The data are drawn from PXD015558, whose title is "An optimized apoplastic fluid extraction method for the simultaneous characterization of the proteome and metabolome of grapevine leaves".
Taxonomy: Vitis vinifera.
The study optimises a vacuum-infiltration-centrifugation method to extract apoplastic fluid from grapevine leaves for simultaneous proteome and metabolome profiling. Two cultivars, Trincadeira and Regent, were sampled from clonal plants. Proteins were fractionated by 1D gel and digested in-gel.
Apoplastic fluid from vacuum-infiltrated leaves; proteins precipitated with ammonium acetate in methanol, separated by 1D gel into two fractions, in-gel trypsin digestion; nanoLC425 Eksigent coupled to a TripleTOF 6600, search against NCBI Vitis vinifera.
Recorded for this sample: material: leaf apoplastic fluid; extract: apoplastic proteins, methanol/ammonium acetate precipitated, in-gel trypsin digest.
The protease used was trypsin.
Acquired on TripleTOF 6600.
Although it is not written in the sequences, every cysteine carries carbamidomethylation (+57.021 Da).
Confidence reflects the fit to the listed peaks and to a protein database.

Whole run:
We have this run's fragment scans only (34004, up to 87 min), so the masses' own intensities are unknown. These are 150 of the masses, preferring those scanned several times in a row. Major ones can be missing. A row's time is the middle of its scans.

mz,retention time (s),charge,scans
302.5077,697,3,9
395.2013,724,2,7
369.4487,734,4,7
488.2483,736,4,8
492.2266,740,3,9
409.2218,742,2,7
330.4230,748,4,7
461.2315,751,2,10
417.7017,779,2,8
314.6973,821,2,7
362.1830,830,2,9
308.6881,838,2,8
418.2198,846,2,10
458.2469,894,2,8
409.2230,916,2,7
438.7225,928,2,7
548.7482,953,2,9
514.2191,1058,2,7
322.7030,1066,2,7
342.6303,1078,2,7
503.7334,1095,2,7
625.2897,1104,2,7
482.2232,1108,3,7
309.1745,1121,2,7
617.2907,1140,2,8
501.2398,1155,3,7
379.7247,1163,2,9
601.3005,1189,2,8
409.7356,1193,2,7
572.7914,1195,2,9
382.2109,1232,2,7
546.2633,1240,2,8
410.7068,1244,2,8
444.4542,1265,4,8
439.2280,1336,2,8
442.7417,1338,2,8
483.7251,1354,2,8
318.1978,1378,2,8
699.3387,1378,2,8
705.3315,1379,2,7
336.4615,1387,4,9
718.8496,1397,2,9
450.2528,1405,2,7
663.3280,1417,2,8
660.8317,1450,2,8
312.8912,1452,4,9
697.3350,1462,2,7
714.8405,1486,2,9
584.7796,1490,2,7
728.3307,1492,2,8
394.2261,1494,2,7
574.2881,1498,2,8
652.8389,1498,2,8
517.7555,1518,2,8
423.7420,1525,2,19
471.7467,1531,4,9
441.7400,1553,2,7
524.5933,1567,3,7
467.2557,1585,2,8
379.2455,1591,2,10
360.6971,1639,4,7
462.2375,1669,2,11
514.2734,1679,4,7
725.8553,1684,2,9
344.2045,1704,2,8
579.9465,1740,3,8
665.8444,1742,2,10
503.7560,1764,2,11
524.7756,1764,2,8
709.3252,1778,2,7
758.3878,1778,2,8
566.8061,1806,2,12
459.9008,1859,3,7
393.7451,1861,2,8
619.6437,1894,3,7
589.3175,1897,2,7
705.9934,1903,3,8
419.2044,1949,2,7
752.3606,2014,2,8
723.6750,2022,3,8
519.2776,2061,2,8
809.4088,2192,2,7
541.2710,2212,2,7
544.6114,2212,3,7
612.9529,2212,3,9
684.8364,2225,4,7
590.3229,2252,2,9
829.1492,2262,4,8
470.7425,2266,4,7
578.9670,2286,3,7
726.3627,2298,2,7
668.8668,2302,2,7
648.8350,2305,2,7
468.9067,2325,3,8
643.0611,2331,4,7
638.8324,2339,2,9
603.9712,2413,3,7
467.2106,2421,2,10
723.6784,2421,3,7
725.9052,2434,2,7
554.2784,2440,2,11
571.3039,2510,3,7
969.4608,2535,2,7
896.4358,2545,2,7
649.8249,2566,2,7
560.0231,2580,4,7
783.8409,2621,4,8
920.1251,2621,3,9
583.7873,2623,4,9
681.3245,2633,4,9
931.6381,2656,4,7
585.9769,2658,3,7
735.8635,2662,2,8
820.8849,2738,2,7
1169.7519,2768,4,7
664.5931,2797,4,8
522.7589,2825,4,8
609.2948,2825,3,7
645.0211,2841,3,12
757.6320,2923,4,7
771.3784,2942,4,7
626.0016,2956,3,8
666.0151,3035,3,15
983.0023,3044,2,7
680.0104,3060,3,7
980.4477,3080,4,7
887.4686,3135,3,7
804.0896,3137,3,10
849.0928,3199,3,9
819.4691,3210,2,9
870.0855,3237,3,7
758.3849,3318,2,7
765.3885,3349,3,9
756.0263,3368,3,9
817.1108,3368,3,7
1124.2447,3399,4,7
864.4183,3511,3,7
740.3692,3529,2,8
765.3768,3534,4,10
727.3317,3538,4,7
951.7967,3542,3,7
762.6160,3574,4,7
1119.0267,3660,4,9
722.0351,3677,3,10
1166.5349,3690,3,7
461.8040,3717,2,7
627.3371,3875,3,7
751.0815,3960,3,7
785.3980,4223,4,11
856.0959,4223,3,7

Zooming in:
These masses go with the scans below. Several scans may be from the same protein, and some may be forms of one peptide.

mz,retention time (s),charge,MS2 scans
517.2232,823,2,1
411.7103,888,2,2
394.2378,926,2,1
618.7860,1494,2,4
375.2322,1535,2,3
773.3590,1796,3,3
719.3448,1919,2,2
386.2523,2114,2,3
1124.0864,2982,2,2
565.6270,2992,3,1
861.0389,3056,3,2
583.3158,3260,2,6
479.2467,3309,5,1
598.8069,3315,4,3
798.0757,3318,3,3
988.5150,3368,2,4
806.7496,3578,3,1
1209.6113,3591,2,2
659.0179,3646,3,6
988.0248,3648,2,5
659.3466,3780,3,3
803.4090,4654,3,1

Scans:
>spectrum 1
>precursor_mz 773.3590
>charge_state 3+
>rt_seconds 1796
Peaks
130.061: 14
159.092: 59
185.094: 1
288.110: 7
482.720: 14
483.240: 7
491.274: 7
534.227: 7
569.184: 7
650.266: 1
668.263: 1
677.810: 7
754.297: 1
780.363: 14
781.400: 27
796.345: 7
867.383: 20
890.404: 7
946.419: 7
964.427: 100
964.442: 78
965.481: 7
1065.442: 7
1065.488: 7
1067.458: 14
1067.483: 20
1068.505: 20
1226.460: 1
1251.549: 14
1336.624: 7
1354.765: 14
ID: PSCHSVITGQWTPSSSDTSAGR
Chance of being right: 0.90
Peak assignments: y10+ (964.43); immonium W (159.09); y9+ (867.38); b10+ (1067.48); y10++ (482.72); y8+ (780.36); y12+ (1251.55); y5+ (491.27); b12++ (677.81); y10-H2O+ (946.42); y11+ (1065.49); b12-H2O+ (1336.62); b2+ (185.09); b6-H2O+ (650.27); b6+ (668.26)

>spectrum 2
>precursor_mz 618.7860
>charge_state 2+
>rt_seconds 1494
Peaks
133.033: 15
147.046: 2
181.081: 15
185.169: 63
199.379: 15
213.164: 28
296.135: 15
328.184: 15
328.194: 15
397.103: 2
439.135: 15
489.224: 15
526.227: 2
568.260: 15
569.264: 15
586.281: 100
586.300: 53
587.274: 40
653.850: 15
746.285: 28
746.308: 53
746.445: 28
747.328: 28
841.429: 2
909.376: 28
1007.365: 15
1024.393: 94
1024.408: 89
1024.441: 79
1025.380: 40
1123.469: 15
ID: IVDYCPPGCR
Chance of being right: 0.90
Peak assignments: y5+ (586.28); y8+ (1024.39); a2+ (185.17); y6+ (746.31); y5+ 13C (587.27); y8+ 13C (1025.38); b2+ (213.16); y7+ (909.38); b3+ (328.18); int DYC (439.14); y4+ (489.22); y5-NH3+ (569.26); y8-NH3+ (1007.37); y9+ (1123.47)

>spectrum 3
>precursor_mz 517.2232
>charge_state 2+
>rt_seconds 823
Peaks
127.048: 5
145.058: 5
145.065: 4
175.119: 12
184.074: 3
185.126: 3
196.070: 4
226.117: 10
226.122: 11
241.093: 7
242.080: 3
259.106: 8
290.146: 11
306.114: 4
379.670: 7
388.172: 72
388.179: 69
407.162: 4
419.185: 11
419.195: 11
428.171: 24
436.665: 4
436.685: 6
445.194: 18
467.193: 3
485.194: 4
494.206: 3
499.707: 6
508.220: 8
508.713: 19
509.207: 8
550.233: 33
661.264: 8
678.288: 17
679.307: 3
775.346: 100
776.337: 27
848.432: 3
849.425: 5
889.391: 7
ID: GSNPQMEDR
Chance of being right: 0.99
Peak assignments: y6+ (775.35); y6++ (388.17); y4+ (550.23); y6+ 13C (776.34); parent-NH3++ (508.71); y7++ (445.19); y5+ (678.29); y1+ (175.12); y2+ (290.15); y3+ (419.19); int PQ (226.12); b3+ (259.11); parent-H2O++ (508.22); parent-NH3++ 13C (509.21); y5-NH3+ (661.26); y7+ (889.39); y6-NH3++ (379.67); b3-H2O+ (241.09); y7-NH3++ (436.69); b2-H2O+ (127.05); b2+ (145.06); b5-NH3+ (467.19); b3-NH3+ (242.08)

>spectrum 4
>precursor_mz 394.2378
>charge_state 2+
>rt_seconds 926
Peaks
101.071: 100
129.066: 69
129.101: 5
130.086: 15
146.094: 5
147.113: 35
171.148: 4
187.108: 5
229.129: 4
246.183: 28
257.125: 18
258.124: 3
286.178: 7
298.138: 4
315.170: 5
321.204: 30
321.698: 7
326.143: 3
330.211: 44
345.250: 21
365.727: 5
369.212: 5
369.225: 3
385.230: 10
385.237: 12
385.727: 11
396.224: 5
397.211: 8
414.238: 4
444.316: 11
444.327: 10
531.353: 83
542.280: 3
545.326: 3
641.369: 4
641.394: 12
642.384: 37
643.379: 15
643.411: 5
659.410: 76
ID: GAQSVVVK
Chance of being right: 0.99
Peak assignments: a2+ (101.07); y5+ (531.35); y6+ (659.41); b2+ (129.07); y6++ (330.21); y6-NH3+ (642.38); y1+ (147.11); y6-H2O++ (321.20); y2+ (246.18); y3+ (345.25); b3+ (257.13); y6-NH3+ 13C (643.38); y1-NH3+ (130.09); y6-H2O+ (641.39); parent-NH3++ (385.73); y4+ (444.32); parent-H2O++ (385.23); int SVV (286.18); y6-NH3++ (321.70); y1-H2O+ (129.10); y7++ (365.73); int SV (187.11); int QSV (315.17); b7+ (641.37); int QSVV (414.24); a3+ (229.13); b4-H2O+ (326.14); b3+ 13C (258.12)

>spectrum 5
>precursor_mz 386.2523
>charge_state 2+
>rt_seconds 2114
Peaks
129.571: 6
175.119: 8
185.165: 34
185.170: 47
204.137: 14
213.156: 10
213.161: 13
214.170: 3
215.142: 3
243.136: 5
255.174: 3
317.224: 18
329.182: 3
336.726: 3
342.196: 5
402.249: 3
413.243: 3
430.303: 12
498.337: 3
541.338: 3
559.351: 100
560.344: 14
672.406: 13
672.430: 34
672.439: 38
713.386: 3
ID: VLELLGK
Chance of being right: 0.95
Peak assignments: y5+ (559.35); a2+ (185.17); y6+ (672.43); y3+ (317.22); y2+ (204.14); b2+ (213.16); y4+ (430.30); int LE (243.14); b3+ (342.20); int LE-CO (215.14); y6++ (336.73); int ELLG (413.24); y5-H2O+ (541.34)

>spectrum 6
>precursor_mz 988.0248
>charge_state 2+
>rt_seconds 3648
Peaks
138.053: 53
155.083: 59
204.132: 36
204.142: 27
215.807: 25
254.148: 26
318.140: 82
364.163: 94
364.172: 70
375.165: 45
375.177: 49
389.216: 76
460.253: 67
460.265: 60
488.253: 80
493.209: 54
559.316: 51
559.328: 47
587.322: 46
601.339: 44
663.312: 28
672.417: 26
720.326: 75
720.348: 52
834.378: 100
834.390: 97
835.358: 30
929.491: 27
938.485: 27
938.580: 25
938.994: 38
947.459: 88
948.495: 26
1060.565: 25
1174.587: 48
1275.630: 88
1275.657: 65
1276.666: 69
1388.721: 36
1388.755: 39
ID: VPGYGLITNIINGGIECGK
Chance of being right: 0.99
Peak assignments: y8+ (834.38); y3+ (364.16); y12+ (1275.63); y9+ (947.46); int PGY (318.14); int PGYGL (488.25); y7+ (720.33); y4+ (493.21); y11+ (1174.59); a6+ (559.33); b6+ (587.32); int PGYG (375.17); int PGYGLI (601.34); y18++ 13C (938.99); y13+ (1388.72); y2+ (204.13); y6+ (663.31); y18++ (938.49); y18-H2O++ (929.49); b3+ (254.15); y10+ (1060.57)

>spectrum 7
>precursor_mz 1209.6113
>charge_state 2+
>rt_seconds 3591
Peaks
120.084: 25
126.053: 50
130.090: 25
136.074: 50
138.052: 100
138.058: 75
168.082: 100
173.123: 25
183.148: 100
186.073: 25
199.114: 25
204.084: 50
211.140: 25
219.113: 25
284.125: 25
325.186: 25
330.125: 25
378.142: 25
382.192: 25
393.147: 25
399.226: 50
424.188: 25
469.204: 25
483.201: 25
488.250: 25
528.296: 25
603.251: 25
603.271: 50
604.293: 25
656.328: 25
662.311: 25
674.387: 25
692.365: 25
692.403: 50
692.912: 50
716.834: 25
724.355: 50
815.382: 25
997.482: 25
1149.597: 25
ID: [Delta:H(2)C(2)]-AINYDLLNNPDAVATDPTISFK
Chance of being right: 0.40
Other candidates: none of these (0.60)
Peak assignments: a2+ (183.15); immonium Y (136.07); int PTIS (399.23); b5+ (603.27); y6+ (692.40); y1-NH3+ (130.09); b2+ (211.14); int PDA (284.13); b3+ (325.19); b4+ (488.25); y6-H2O+ (674.39); y11+ (1149.60)

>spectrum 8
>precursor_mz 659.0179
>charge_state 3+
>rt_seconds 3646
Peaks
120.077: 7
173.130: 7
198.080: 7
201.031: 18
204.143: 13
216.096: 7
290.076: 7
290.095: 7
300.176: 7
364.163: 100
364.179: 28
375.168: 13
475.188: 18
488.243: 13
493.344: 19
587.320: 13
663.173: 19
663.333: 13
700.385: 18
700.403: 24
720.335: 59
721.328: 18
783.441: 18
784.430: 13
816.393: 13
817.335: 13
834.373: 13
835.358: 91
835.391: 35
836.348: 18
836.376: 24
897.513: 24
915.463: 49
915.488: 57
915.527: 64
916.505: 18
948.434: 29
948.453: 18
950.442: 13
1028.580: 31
The same neutral mass as scan 6, at another charge and at about the same time. Shared peaks include that scan's b6+, y3+, y7+ and y8+.
ID: VPGYGLITNIINGGIECGK
Chance of being right: 0.90
Peak assignments: y3+ (364.16); y7+ (720.34); b9+ (915.49); b10+ (1028.58); b7+ (700.40); y4-H2O+ (475.19); y7+ 13C (721.33); b8-H2O+ (783.44); b9+ 13C (916.51); int PGYG (375.17); int PGYGL (488.24); b6+ (587.32); y8-NH3+ (817.34); y8+ (834.37); int TN (216.10); int EC (290.08)

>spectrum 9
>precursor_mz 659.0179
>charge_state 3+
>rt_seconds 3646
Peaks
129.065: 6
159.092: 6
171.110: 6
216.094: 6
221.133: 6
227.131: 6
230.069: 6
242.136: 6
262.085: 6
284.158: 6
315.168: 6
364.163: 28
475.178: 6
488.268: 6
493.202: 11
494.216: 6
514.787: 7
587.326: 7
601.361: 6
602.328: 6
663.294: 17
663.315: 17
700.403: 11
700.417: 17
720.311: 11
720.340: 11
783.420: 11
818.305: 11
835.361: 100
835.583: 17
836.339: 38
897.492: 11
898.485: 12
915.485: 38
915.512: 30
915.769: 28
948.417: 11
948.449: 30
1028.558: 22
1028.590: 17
The same precursor as scan 8 and at about the same time. Shared peaks include that scan's b6+, b7+, b9+, b10+, y3+ and y7+.
ID: VPGYGLITNIINGGIECGK
Chance of being right: 0.90
Peak assignments: b9+ (915.49); y3+ (364.16); y6+ (663.32); b10+ (1028.59); b9-NH3+ (898.49); y4+ (493.20); b7+ (700.40); y7+ (720.34); b8-H2O+ (783.42); b9-H2O+ (897.49); b6+ (587.33)

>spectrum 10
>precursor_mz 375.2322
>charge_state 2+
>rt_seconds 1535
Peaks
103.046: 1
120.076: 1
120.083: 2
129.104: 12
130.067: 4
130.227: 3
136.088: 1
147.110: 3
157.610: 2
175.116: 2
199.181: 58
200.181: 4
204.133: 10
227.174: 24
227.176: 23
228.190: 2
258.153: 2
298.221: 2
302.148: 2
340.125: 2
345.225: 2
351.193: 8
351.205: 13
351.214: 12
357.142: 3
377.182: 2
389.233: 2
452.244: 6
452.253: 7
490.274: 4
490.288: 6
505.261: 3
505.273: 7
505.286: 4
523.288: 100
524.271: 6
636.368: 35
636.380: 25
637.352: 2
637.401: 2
ID: IIATFGK
Chance of being right: 0.99
Peak assignments: y5+ (523.29); a2+ (199.18); y6+ (636.37); b2+ (227.18); y3+ (351.21); y1-H2O+ (129.10); y2+ (204.13); y4+ (452.25); y5-H2O+ (505.27); a2+ 13C (200.18); y1+ (147.11); immonium F (120.08); b3+ (298.22); int ATFG (377.18)

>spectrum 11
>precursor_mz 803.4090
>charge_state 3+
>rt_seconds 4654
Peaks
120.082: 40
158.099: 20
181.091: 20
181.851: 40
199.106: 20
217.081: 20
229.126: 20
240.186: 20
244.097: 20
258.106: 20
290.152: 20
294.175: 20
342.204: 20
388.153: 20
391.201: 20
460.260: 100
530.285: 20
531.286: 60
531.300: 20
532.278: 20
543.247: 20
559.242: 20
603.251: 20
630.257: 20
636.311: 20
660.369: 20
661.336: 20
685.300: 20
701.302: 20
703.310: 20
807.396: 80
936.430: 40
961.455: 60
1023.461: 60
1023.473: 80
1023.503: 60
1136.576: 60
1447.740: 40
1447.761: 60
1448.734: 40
ID: SEDQVAAFIPTILSEFEAGVER
Chance of being right: 0.99
Peak assignments: y4+ (460.26); y7+ (807.40); y9+ (1023.47); y5+ (531.29); b9+ (961.46); y10+ (1136.58); immonium F (120.08); y8+ (936.43); y13+ (1447.74); y13+ 13C (1448.73); y1-NH3+ (158.10); int PT (199.11); b2+ (217.08); int EAG (258.11); int AAF (290.15); b5+ (559.24); b6+ (630.26); b7+ (701.30)

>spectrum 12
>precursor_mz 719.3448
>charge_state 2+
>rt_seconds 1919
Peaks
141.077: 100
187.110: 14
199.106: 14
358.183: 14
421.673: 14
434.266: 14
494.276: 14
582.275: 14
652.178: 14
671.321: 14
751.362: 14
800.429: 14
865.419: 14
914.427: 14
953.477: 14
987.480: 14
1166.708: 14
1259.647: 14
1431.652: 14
ID: no confident match

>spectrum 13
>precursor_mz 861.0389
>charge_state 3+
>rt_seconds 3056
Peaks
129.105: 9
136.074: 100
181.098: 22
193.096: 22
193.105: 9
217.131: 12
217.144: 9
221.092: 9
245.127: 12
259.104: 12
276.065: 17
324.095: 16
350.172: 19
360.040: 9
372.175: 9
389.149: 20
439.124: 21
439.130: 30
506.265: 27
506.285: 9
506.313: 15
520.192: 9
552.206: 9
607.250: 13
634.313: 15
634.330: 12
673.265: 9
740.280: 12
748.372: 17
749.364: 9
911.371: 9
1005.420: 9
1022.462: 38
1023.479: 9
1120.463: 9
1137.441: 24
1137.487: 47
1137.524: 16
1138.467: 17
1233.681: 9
ID: YCDLMGIGYGSNLDCNNQRPFS
Chance of being right: 0.90
Peak assignments: immonium Y (136.07); y9+ (1137.49); y8+ (1022.46); b3+ (439.13); y4+ (506.27); int GY-CO (193.10); int CDL (389.15); y3+ (350.17); y6+ (748.37); int CD (276.07); b2+ (324.10); y4-NH3++ (245.13); int GSN (259.10); y5+ (634.33); b6+ (740.28); int GY (221.09); int CDLM (520.19); b4+ (552.21); y6+ 13C (749.36); y8-NH3+ (1005.42); y8+ 13C (1023.48); y9-NH3+ (1120.46)

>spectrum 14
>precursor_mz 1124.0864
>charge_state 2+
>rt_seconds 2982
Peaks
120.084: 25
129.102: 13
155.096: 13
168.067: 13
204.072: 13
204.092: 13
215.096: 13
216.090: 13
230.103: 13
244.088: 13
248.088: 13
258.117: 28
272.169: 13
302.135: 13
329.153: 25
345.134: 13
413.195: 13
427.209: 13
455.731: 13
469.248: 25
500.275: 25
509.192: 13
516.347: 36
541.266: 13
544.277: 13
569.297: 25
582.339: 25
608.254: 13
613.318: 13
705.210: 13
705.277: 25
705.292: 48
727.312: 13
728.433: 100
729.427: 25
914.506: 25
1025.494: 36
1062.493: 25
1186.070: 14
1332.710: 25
ID: GTIDLSQEAFASIADPDAGKIK
Chance of being right: 0.90
Peak assignments: y7+ (728.43); y5+ (516.35); int PDAGK (469.25); b5+ (500.28); b6-H2O+ (569.30); y7+ 13C (729.43); y9+ (914.51); b10+ (1062.49); y13+ (1332.71); y1-H2O+ (129.10); b3+ (272.17)

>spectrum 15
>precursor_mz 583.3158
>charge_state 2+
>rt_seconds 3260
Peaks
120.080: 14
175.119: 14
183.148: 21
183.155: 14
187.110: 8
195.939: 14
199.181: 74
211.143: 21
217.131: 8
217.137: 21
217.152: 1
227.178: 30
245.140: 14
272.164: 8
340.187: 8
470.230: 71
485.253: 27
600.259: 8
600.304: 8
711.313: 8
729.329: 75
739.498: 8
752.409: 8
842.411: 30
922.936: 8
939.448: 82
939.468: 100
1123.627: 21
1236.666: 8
ID: ILPLEDYFR
Chance of being right: 0.99
Peak assignments: y7+ (939.45); y5+ (729.33); a2+ (199.18); y7++ (470.23); b2+ (227.18); y6+ (842.41); y3+ (485.25); int LP-CO (183.15); int LP (211.14); immonium F (120.08); y1+ (175.12); int PLE (340.19); y4+ (600.26); y5-H2O+ (711.31)

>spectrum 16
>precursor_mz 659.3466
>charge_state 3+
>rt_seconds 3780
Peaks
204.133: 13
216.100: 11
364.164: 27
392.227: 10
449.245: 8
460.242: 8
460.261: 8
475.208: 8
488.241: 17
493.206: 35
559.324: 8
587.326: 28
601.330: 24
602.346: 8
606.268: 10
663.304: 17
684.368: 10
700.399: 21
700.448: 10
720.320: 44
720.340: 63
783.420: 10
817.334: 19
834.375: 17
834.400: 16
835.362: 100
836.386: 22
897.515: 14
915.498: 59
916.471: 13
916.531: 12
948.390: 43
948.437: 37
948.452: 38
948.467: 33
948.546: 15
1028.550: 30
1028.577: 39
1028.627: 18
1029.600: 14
Compared with scan 6, this peptide measures about 0.98 Da heavier. Shared peaks include scan 6's b6+, y2+, y3+, y4+, y6+ and y7+. Shifted by that mass: scan 6's y8+ to 835.36, y9+ to 948.45.
ID: VPGYGLITNIIN[Deamidated]GGIECGK
Chance of being right: 0.98
Peak assignments: y8+ (835.36); y7+ (720.34); b9+ (915.50); b10+ (1028.58); y9+ (948.45); y4+ (493.21); b6+ (587.33); y3+ (364.16); int PGYGLI (601.33); b7+ (700.40); y8-H2O+ (817.33); y6+ (663.30); b9-H2O+ (897.52); y2+ (204.13); int TN (216.10); y5+ (606.27); b8-H2O+ (783.42); y4-H2O+ (475.21); a6+ (559.32)

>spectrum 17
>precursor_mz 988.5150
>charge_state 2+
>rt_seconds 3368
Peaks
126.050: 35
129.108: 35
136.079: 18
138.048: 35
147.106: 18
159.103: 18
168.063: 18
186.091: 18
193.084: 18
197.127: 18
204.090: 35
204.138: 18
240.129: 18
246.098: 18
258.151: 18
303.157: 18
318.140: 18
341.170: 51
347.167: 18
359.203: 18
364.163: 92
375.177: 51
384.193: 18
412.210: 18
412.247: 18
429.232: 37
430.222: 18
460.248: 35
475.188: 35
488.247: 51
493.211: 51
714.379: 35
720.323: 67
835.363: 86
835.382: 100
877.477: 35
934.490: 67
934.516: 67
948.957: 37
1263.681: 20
Same neutral mass as scan 16, in a different charge state, but 7 min earlier. Shared peaks include that scan's y2+, y3+, y4+, y7+ and y8+.
ID: VPGYGLITNIIN[Deamidated]GGIECGK
Chance of being right: 0.90
Peak assignments: y3+ (364.16); y8+ (835.36); y7+ (720.32); int PGYGL (488.25); y4+ (493.21); y4-H2O+ (475.19); immonium Y (136.08); b2+ (197.13); y2+ (204.14); int PGY (318.14)

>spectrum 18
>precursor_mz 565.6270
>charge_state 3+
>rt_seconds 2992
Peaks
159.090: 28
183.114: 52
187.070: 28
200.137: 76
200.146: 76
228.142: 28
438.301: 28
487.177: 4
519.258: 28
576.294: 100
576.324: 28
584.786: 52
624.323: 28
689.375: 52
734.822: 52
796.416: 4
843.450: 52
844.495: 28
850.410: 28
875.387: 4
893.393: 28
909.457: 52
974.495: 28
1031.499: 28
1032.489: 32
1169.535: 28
ID: NLWIHGMGPLGCLAR
Chance of being right: 0.99
Peak assignments: y5+ (576.29); a2+ (200.14); y11++ (584.79); y6+ (689.38); y8+ (843.45); b8+ (909.46); y10+ 13C (1032.49); immonium W (159.09); b2+ (228.14); y4+ (519.26); y9+ (974.50); y10+ (1031.50)

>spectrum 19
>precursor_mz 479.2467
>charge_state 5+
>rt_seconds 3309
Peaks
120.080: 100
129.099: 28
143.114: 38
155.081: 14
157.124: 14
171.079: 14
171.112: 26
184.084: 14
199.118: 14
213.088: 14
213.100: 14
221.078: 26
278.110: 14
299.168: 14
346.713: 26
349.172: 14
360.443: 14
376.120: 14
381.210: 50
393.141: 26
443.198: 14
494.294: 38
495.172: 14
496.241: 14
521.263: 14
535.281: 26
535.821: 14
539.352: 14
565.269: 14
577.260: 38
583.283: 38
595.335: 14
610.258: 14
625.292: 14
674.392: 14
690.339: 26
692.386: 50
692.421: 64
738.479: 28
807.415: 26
ID: AINYDLLNNPDAVATDPTISFK
Chance of being right: 0.90
Peak assignments: immonium F (120.08); y3+ (381.21); y6+ (692.39); int AV-CO (143.11); y4+ (494.29); b5+ (577.26); y1-H2O+ (129.10); int AV (171.11); int NYD (393.14); b6+ (690.34); y7+ (807.42); int PD (213.09); int NY (278.11); b3+ (299.17); y5+ (595.34); y6-H2O+ (674.39)

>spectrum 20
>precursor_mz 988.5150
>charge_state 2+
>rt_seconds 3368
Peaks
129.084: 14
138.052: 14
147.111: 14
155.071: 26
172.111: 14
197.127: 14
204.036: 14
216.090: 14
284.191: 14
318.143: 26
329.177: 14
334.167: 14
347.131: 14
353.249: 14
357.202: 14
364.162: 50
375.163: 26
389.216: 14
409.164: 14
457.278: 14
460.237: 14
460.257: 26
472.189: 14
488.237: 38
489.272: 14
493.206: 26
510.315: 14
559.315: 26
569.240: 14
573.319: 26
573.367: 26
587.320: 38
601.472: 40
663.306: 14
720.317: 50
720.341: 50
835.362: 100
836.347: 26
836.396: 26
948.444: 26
The same precursor as scan 17 and at about the same time. Shared peaks include that scan's b2+, y3+, y4+, y7+ and y8+.
ID: VPGYGLITNIIN[Deamidated]GGIECGK
Chance of being right: 0.99
Peak assignments: y8+ (835.36); y3+ (364.16); y7+ (720.34); b6+ (587.32); int PGY (318.14); int PGYG (375.16); y4+ (493.21); a6+ (559.32); y9+ (948.44); y1+ (147.11); b2+ (197.13); int GLI (284.19); int ITN (329.18); y3-NH3+ (347.13); y6+ (663.31)

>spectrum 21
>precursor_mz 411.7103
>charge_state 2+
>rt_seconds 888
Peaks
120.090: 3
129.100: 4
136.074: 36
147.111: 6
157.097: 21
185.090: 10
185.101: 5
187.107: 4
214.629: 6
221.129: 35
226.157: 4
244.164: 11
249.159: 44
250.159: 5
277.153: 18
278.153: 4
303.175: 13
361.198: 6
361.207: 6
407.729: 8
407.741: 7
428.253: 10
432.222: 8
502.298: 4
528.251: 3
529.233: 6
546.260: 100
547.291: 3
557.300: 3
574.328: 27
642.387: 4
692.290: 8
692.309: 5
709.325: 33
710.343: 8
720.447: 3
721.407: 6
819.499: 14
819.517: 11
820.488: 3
ID: LYNEGAR
Chance of being right: 0.90
Peak assignments: y5+ (546.26); a2+ (249.16); immonium Y (136.07); y6+ (709.33); b2+ (277.15); y3+ (303.18); y4+ (432.22); y6-NH3+ (692.29); y5-NH3+ (529.23); a2+ 13C (250.16); b2+ 13C (278.15); y5-H2O+ (528.25)

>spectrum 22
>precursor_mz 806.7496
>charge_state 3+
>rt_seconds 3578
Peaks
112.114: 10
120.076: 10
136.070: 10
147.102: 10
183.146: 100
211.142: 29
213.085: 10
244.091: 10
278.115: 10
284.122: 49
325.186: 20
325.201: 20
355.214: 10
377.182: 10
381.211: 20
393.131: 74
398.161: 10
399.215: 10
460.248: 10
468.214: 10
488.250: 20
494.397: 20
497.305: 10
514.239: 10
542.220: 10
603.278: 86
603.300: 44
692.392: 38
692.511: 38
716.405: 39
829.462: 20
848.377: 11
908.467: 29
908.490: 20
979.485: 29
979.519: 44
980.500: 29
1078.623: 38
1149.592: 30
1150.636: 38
ID: [Delta:H(2)C(2)]-AINYDLLNNPDAVATDPTISFK
Chance of being right: 0.40
Other candidates: none of these (0.60)
Peak assignments: a2+ (183.15); b5+ (603.28); int PDA (284.12); y9+ (979.52); y6+ (692.39); y11+ (1149.59); b2+ (211.14); y8+ (908.47); b3+ (325.19); y3+ (381.21); b4+ (488.25); b7+ (829.46); int PD (213.09); int NY (278.12); int NPDA (398.16); a4+ (460.25)

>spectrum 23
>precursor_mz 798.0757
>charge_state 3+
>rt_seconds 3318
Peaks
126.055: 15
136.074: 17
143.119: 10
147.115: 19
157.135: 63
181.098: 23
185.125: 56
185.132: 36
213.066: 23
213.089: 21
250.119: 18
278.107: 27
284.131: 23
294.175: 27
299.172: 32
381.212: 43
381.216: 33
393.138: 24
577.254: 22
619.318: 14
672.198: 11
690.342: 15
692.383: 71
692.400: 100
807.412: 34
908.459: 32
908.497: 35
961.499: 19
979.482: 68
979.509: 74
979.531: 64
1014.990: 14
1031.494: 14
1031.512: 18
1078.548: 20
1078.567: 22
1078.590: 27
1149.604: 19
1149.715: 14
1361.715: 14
Same neutral mass as scan 19, in a different charge state and at about the same time. Shared peaks include that scan's b3+, b5+, b6+, y3+, y6+ and y7+.
ID: AINYDLLNNPDAVATDPTISFK
Chance of being right: 0.99
Peak assignments: y6+ (692.40); y9+ (979.51); a2+ (157.14); y3+ (381.21); b2+ (185.13); y17++ (908.50); y7+ (807.41); y8+ (908.46); b3+ (299.17); y2+ (294.18); int NYD (393.14); y10+ (1078.57); b5+ (577.25); int PD (213.09); y11+ (1149.60); y1+ (147.12); y9-H2O+ (961.50); b9+ (1031.51); immonium Y (136.07); b6+ (690.34); y13+ (1361.72)

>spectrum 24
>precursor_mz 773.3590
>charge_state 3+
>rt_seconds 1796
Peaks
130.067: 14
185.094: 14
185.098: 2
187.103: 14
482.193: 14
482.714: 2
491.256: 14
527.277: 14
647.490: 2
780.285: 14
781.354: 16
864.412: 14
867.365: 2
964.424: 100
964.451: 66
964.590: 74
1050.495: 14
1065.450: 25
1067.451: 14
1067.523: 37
The same precursor as scan 1 and at about the same time. The peaks in common include scan 1's b2+, y9+, y10+ and y10++.
ID: PSCHSVITGQWTPSSSDTSAGR
Chance of being right: 0.90
Peak assignments: y10+ (964.42); b10+ (1067.52); y11+ (1065.45); b7+ (781.35); b2+ (185.09); y4-NH3++ (187.10); b4+ (482.19); y5+ (491.26); b8-H2O+ (864.41); b10-NH3+ (1050.50); y20++ (1067.45); y10++ (482.71); y9+ (867.37)

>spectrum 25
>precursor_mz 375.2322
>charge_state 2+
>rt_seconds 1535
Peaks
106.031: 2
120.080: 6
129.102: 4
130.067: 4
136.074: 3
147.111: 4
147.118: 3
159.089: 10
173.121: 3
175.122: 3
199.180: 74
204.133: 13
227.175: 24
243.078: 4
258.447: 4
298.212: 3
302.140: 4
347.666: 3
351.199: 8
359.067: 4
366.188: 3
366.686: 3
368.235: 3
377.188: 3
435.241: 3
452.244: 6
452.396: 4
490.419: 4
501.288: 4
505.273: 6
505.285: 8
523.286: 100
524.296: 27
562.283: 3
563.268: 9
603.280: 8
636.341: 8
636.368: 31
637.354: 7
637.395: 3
Same precursor as scan 10 and at about the same time. The peaks in common include scan 10's b2+, y1+, y2+, y3+, y4+, y5+ and y6+.
ID: IIATFGK
Chance of being right: 0.99
Peak assignments: y5+ (523.29); a2+ (199.18); y6+ (636.37); y5+ 13C (524.30); b2+ (227.18); y2+ (204.13); y3+ (351.20); y4+ (452.24); immonium F (120.08); y5-H2O+ (505.27); y1-H2O+ (129.10); y1+ (147.11); b3+ (298.21)

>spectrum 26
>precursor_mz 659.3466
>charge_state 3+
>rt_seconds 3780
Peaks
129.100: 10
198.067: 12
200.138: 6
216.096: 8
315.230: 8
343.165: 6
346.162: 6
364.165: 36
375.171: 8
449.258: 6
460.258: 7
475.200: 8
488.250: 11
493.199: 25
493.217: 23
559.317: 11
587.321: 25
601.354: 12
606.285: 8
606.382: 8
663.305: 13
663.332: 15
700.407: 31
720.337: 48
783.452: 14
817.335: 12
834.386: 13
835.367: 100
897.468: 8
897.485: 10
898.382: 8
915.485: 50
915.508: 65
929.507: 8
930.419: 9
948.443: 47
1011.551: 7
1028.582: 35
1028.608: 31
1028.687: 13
Same precursor as scan 16 and at about the same time. The peaks in common include that scan's b9+, b10+, y3+, y4+, y6+, y7+, y8+ and y9+.
ID: VPGYGLITNIIN[Deamidated]GGIECGK
Chance of being right: 0.98
Peak assignments: y8+ (835.37); b9+ (915.49); y7+ (720.34); y9+ (948.44); y3+ (364.17); b10+ (1028.58); b7+ (700.41); y4+ (493.20); b6+ (587.32); b8-H2O+ (783.45); y6+ (663.31); y8-H2O+ (817.34); a6+ (559.32); int PGYGL (488.25); b9-H2O+ (897.49); y1-H2O+ (129.10); y9-H2O+ (930.42); y4-H2O+ (475.20); y5+ (606.29); int TN (216.10); int PGYG (375.17); b10-NH3+ (1011.55); int IN[Deamidated]GG (343.17)

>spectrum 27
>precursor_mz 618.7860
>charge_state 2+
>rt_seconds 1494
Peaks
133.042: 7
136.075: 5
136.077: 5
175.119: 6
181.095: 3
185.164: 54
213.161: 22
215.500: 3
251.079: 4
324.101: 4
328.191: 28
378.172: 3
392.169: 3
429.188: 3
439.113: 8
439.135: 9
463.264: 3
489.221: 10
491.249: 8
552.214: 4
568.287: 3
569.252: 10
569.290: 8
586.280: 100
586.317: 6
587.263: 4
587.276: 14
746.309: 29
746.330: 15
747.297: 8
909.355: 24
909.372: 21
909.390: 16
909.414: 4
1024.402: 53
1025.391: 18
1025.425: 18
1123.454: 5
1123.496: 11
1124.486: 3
The same precursor as scan 2 and at about the same time. Shared peaks include that scan's b2+, b3+, y4+, y5+, y6+, y7+, y8+ and y9+.
ID: IVDYCPPGCR
Chance of being right: 0.90
Peak assignments: y5+ (586.28); a2+ (185.16); y8+ (1024.40); y6+ (746.31); b3+ (328.19); b2+ (213.16); y7+ (909.37); y8+ 13C (1025.39); y5+ 13C (587.28); y4+ (489.22); y5-NH3+ (569.25); int DYC (439.14); b4+ (491.25); immonium C(cam) (133.04); y1+ (175.12); y9+ (1123.45); immonium Y (136.08); int YC (324.10); int VDY (378.17); y3+ (392.17)

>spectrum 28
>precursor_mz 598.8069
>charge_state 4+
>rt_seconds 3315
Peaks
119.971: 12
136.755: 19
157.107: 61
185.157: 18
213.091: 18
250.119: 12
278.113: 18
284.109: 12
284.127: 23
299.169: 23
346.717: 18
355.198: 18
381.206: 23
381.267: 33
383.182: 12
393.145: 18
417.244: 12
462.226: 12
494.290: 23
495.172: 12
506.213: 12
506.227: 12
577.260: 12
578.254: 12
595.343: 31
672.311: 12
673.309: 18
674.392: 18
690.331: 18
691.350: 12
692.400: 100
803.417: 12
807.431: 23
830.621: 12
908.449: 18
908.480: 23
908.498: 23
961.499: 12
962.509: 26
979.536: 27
Same neutral mass as scan 19, at another charge and at about the same time. Recurring here: that scan's b3+, b5+, b6+, y3+, y4+, y5+, y6+ and y7+.
ID: AINYDLLNNPDAVATDPTISFK
Chance of being right: 0.99
Peak assignments: y6+ (692.40); y5+ (595.34); y9+ (979.54); y9-NH3+ (962.51); int PDA (284.13); b3+ (299.17); y3+ (381.21); y4+ (494.29); y7+ (807.43); y8+ (908.48); int NY (278.11); int NYD (393.15); b6-NH3+ (673.31); y6-H2O+ (674.39); b6+ (690.33); int NY-CO (250.12); b4+ (462.23); int INYD (506.23); b5+ (577.26); b6-H2O+ (672.31); b7+ (803.42); y9-H2O+ (961.50)

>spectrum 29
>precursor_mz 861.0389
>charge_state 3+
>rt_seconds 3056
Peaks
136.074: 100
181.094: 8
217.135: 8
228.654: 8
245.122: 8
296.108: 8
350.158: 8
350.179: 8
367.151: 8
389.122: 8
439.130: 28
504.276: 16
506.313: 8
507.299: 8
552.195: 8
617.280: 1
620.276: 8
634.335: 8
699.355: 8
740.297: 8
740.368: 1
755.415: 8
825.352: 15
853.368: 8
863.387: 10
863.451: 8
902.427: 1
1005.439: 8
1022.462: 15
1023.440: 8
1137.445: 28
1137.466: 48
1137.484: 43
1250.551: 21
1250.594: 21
The same precursor as scan 13 and at about the same time. Recurring here: that scan's b3+, b4+, b6+, y3+, y5+, y8+ and y9+.
ID: YCDLMGIGYGSNLDCNNQRPFS
Chance of being right: 0.90
Peak assignments: immonium Y (136.07); y9+ (1137.47); b3+ (439.13); y10+ (1250.55); y8+ (1022.46); y4-NH3++ (245.12); a2+ (296.11); y3+ (350.18); int CNN (389.12); b4+ (552.20); y5+ (634.34); b6+ (740.30); b7+ (853.37); y8-NH3+ (1005.44); y5-NH3+ (617.28)

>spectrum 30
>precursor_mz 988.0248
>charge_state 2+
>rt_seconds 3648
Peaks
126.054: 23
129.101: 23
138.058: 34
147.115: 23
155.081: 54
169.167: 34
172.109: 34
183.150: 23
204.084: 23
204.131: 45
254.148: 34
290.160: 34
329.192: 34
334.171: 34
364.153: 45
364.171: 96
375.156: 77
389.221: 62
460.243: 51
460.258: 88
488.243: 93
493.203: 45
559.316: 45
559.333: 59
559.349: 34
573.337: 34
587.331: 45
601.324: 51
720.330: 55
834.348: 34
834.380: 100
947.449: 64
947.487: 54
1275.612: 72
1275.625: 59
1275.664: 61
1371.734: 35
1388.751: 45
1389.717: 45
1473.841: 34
Same precursor as scan 6 and at about the same time. The peaks in common include that scan's y2+, y3+, y4+, y7+, y8+, y9+, y12+ and y13+.
ID: VPGYGLITNIINGGIECGK
Chance of being right: 0.99
Peak assignments: y8+ (834.38); y3+ (364.17); int PGYGL (488.24); y9+ (947.45); y12+ (1275.63); y7+ (720.33); int PGYGLI (601.32); y2+ (204.13); y4+ (493.20); a6+ (559.32); b6+ (587.33); y13+ (1388.75); y13-NH3+ (1371.73); b3+ (254.15); int YGL (334.17); y1-H2O+ (129.10); y1+ (147.12)

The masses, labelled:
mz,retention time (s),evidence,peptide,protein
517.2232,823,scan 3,GSNPQMEDR,chit1b
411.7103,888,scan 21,LYNEGAR,GDSL esterase/lipase (A0ABY9C4L9)
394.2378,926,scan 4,GAQSVVVK,Expansin-like EG45 domain-containing protein (F6HZQ9)
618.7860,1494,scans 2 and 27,IVDYCPPGCR,Expansin-like EG45 domain-containing protein (F6HZQ9)
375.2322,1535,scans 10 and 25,IIATFGK,GDSL esterase/lipase (A0ABY9C4L9)
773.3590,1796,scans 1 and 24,PSCHSVITGQWTPSSSDTSAGR,chit1b
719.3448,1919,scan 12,unassigned,-
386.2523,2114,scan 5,VLELLGK,GDSL esterase/lipase (A0ABY9C4L9)
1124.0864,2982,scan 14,GTIDLSQEAFASIADPDAGKIK,Expansin-like EG45 domain-containing protein (F6HZQ9)
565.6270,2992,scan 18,NLWIHGMGPLGCLAR,GDSL esterase/lipase (A0ABY9C4L9)
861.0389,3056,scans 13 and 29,YCDLMGIGYGSNLDCNNQRPFS,chit1b
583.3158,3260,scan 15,ILPLEDYFR,GDSL esterase/lipase (A0ABY9C4L9)
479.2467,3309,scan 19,AINYDLLNNPDAVATDPTISFK,chit1b
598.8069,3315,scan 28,AINYDLLNNPDAVATDPTISFK,chit1b
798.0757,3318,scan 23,AINYDLLNNPDAVATDPTISFK,chit1b
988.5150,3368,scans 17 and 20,VPGYGLITNIIN[Deamidated]GGIECGK,chit1b
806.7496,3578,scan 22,[Delta:H(2)C(2)]-AINYDLLNNPDAVATDPTISFK (only a guess),"chit1b, if the peptide is right"
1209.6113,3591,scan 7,[Delta:H(2)C(2)]-AINYDLLNNPDAVATDPTISFK (only a guess),"chit1b, if the peptide is right"
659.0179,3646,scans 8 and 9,VPGYGLITNIINGGIECGK,chit1b
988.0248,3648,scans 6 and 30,VPGYGLITNIINGGIECGK,chit1b
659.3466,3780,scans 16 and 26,VPGYGLITNIIN[Deamidated]GGIECGK,chit1b
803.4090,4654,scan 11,SEDQVAAFIPTILSEFEAGVER,GDSL esterase/lipase (A0ABY9C4L9)

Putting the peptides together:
- Scans 1, 3, 6, 8, 9, 13, 16, 17, 19, 20, 23, 24, 26, 28, 29 and 30: 5 peptides of Chitinase (chit1b, Q9FS45). These scans cover residues 213-234, 248-297 and 304-325 of its 325 residues. Scans 7 and 22 may belong here too.
- Scans 2, 4, 14 and 27: 3 peptides of Expansin-like EG45 domain-containing protein (VIT_07s0005g04330, F6HZQ9). These scans cover residues 88-127 of its 221 residues.
- Scans 5, 10, 11, 15, 18, 21 and 25: 6 peptides of GDSL esterase/lipase (VitviT2T_009370, A0ABY9C4L9). These scans cover residues 152-158, 165-173 and 194-244 of its 402 residues.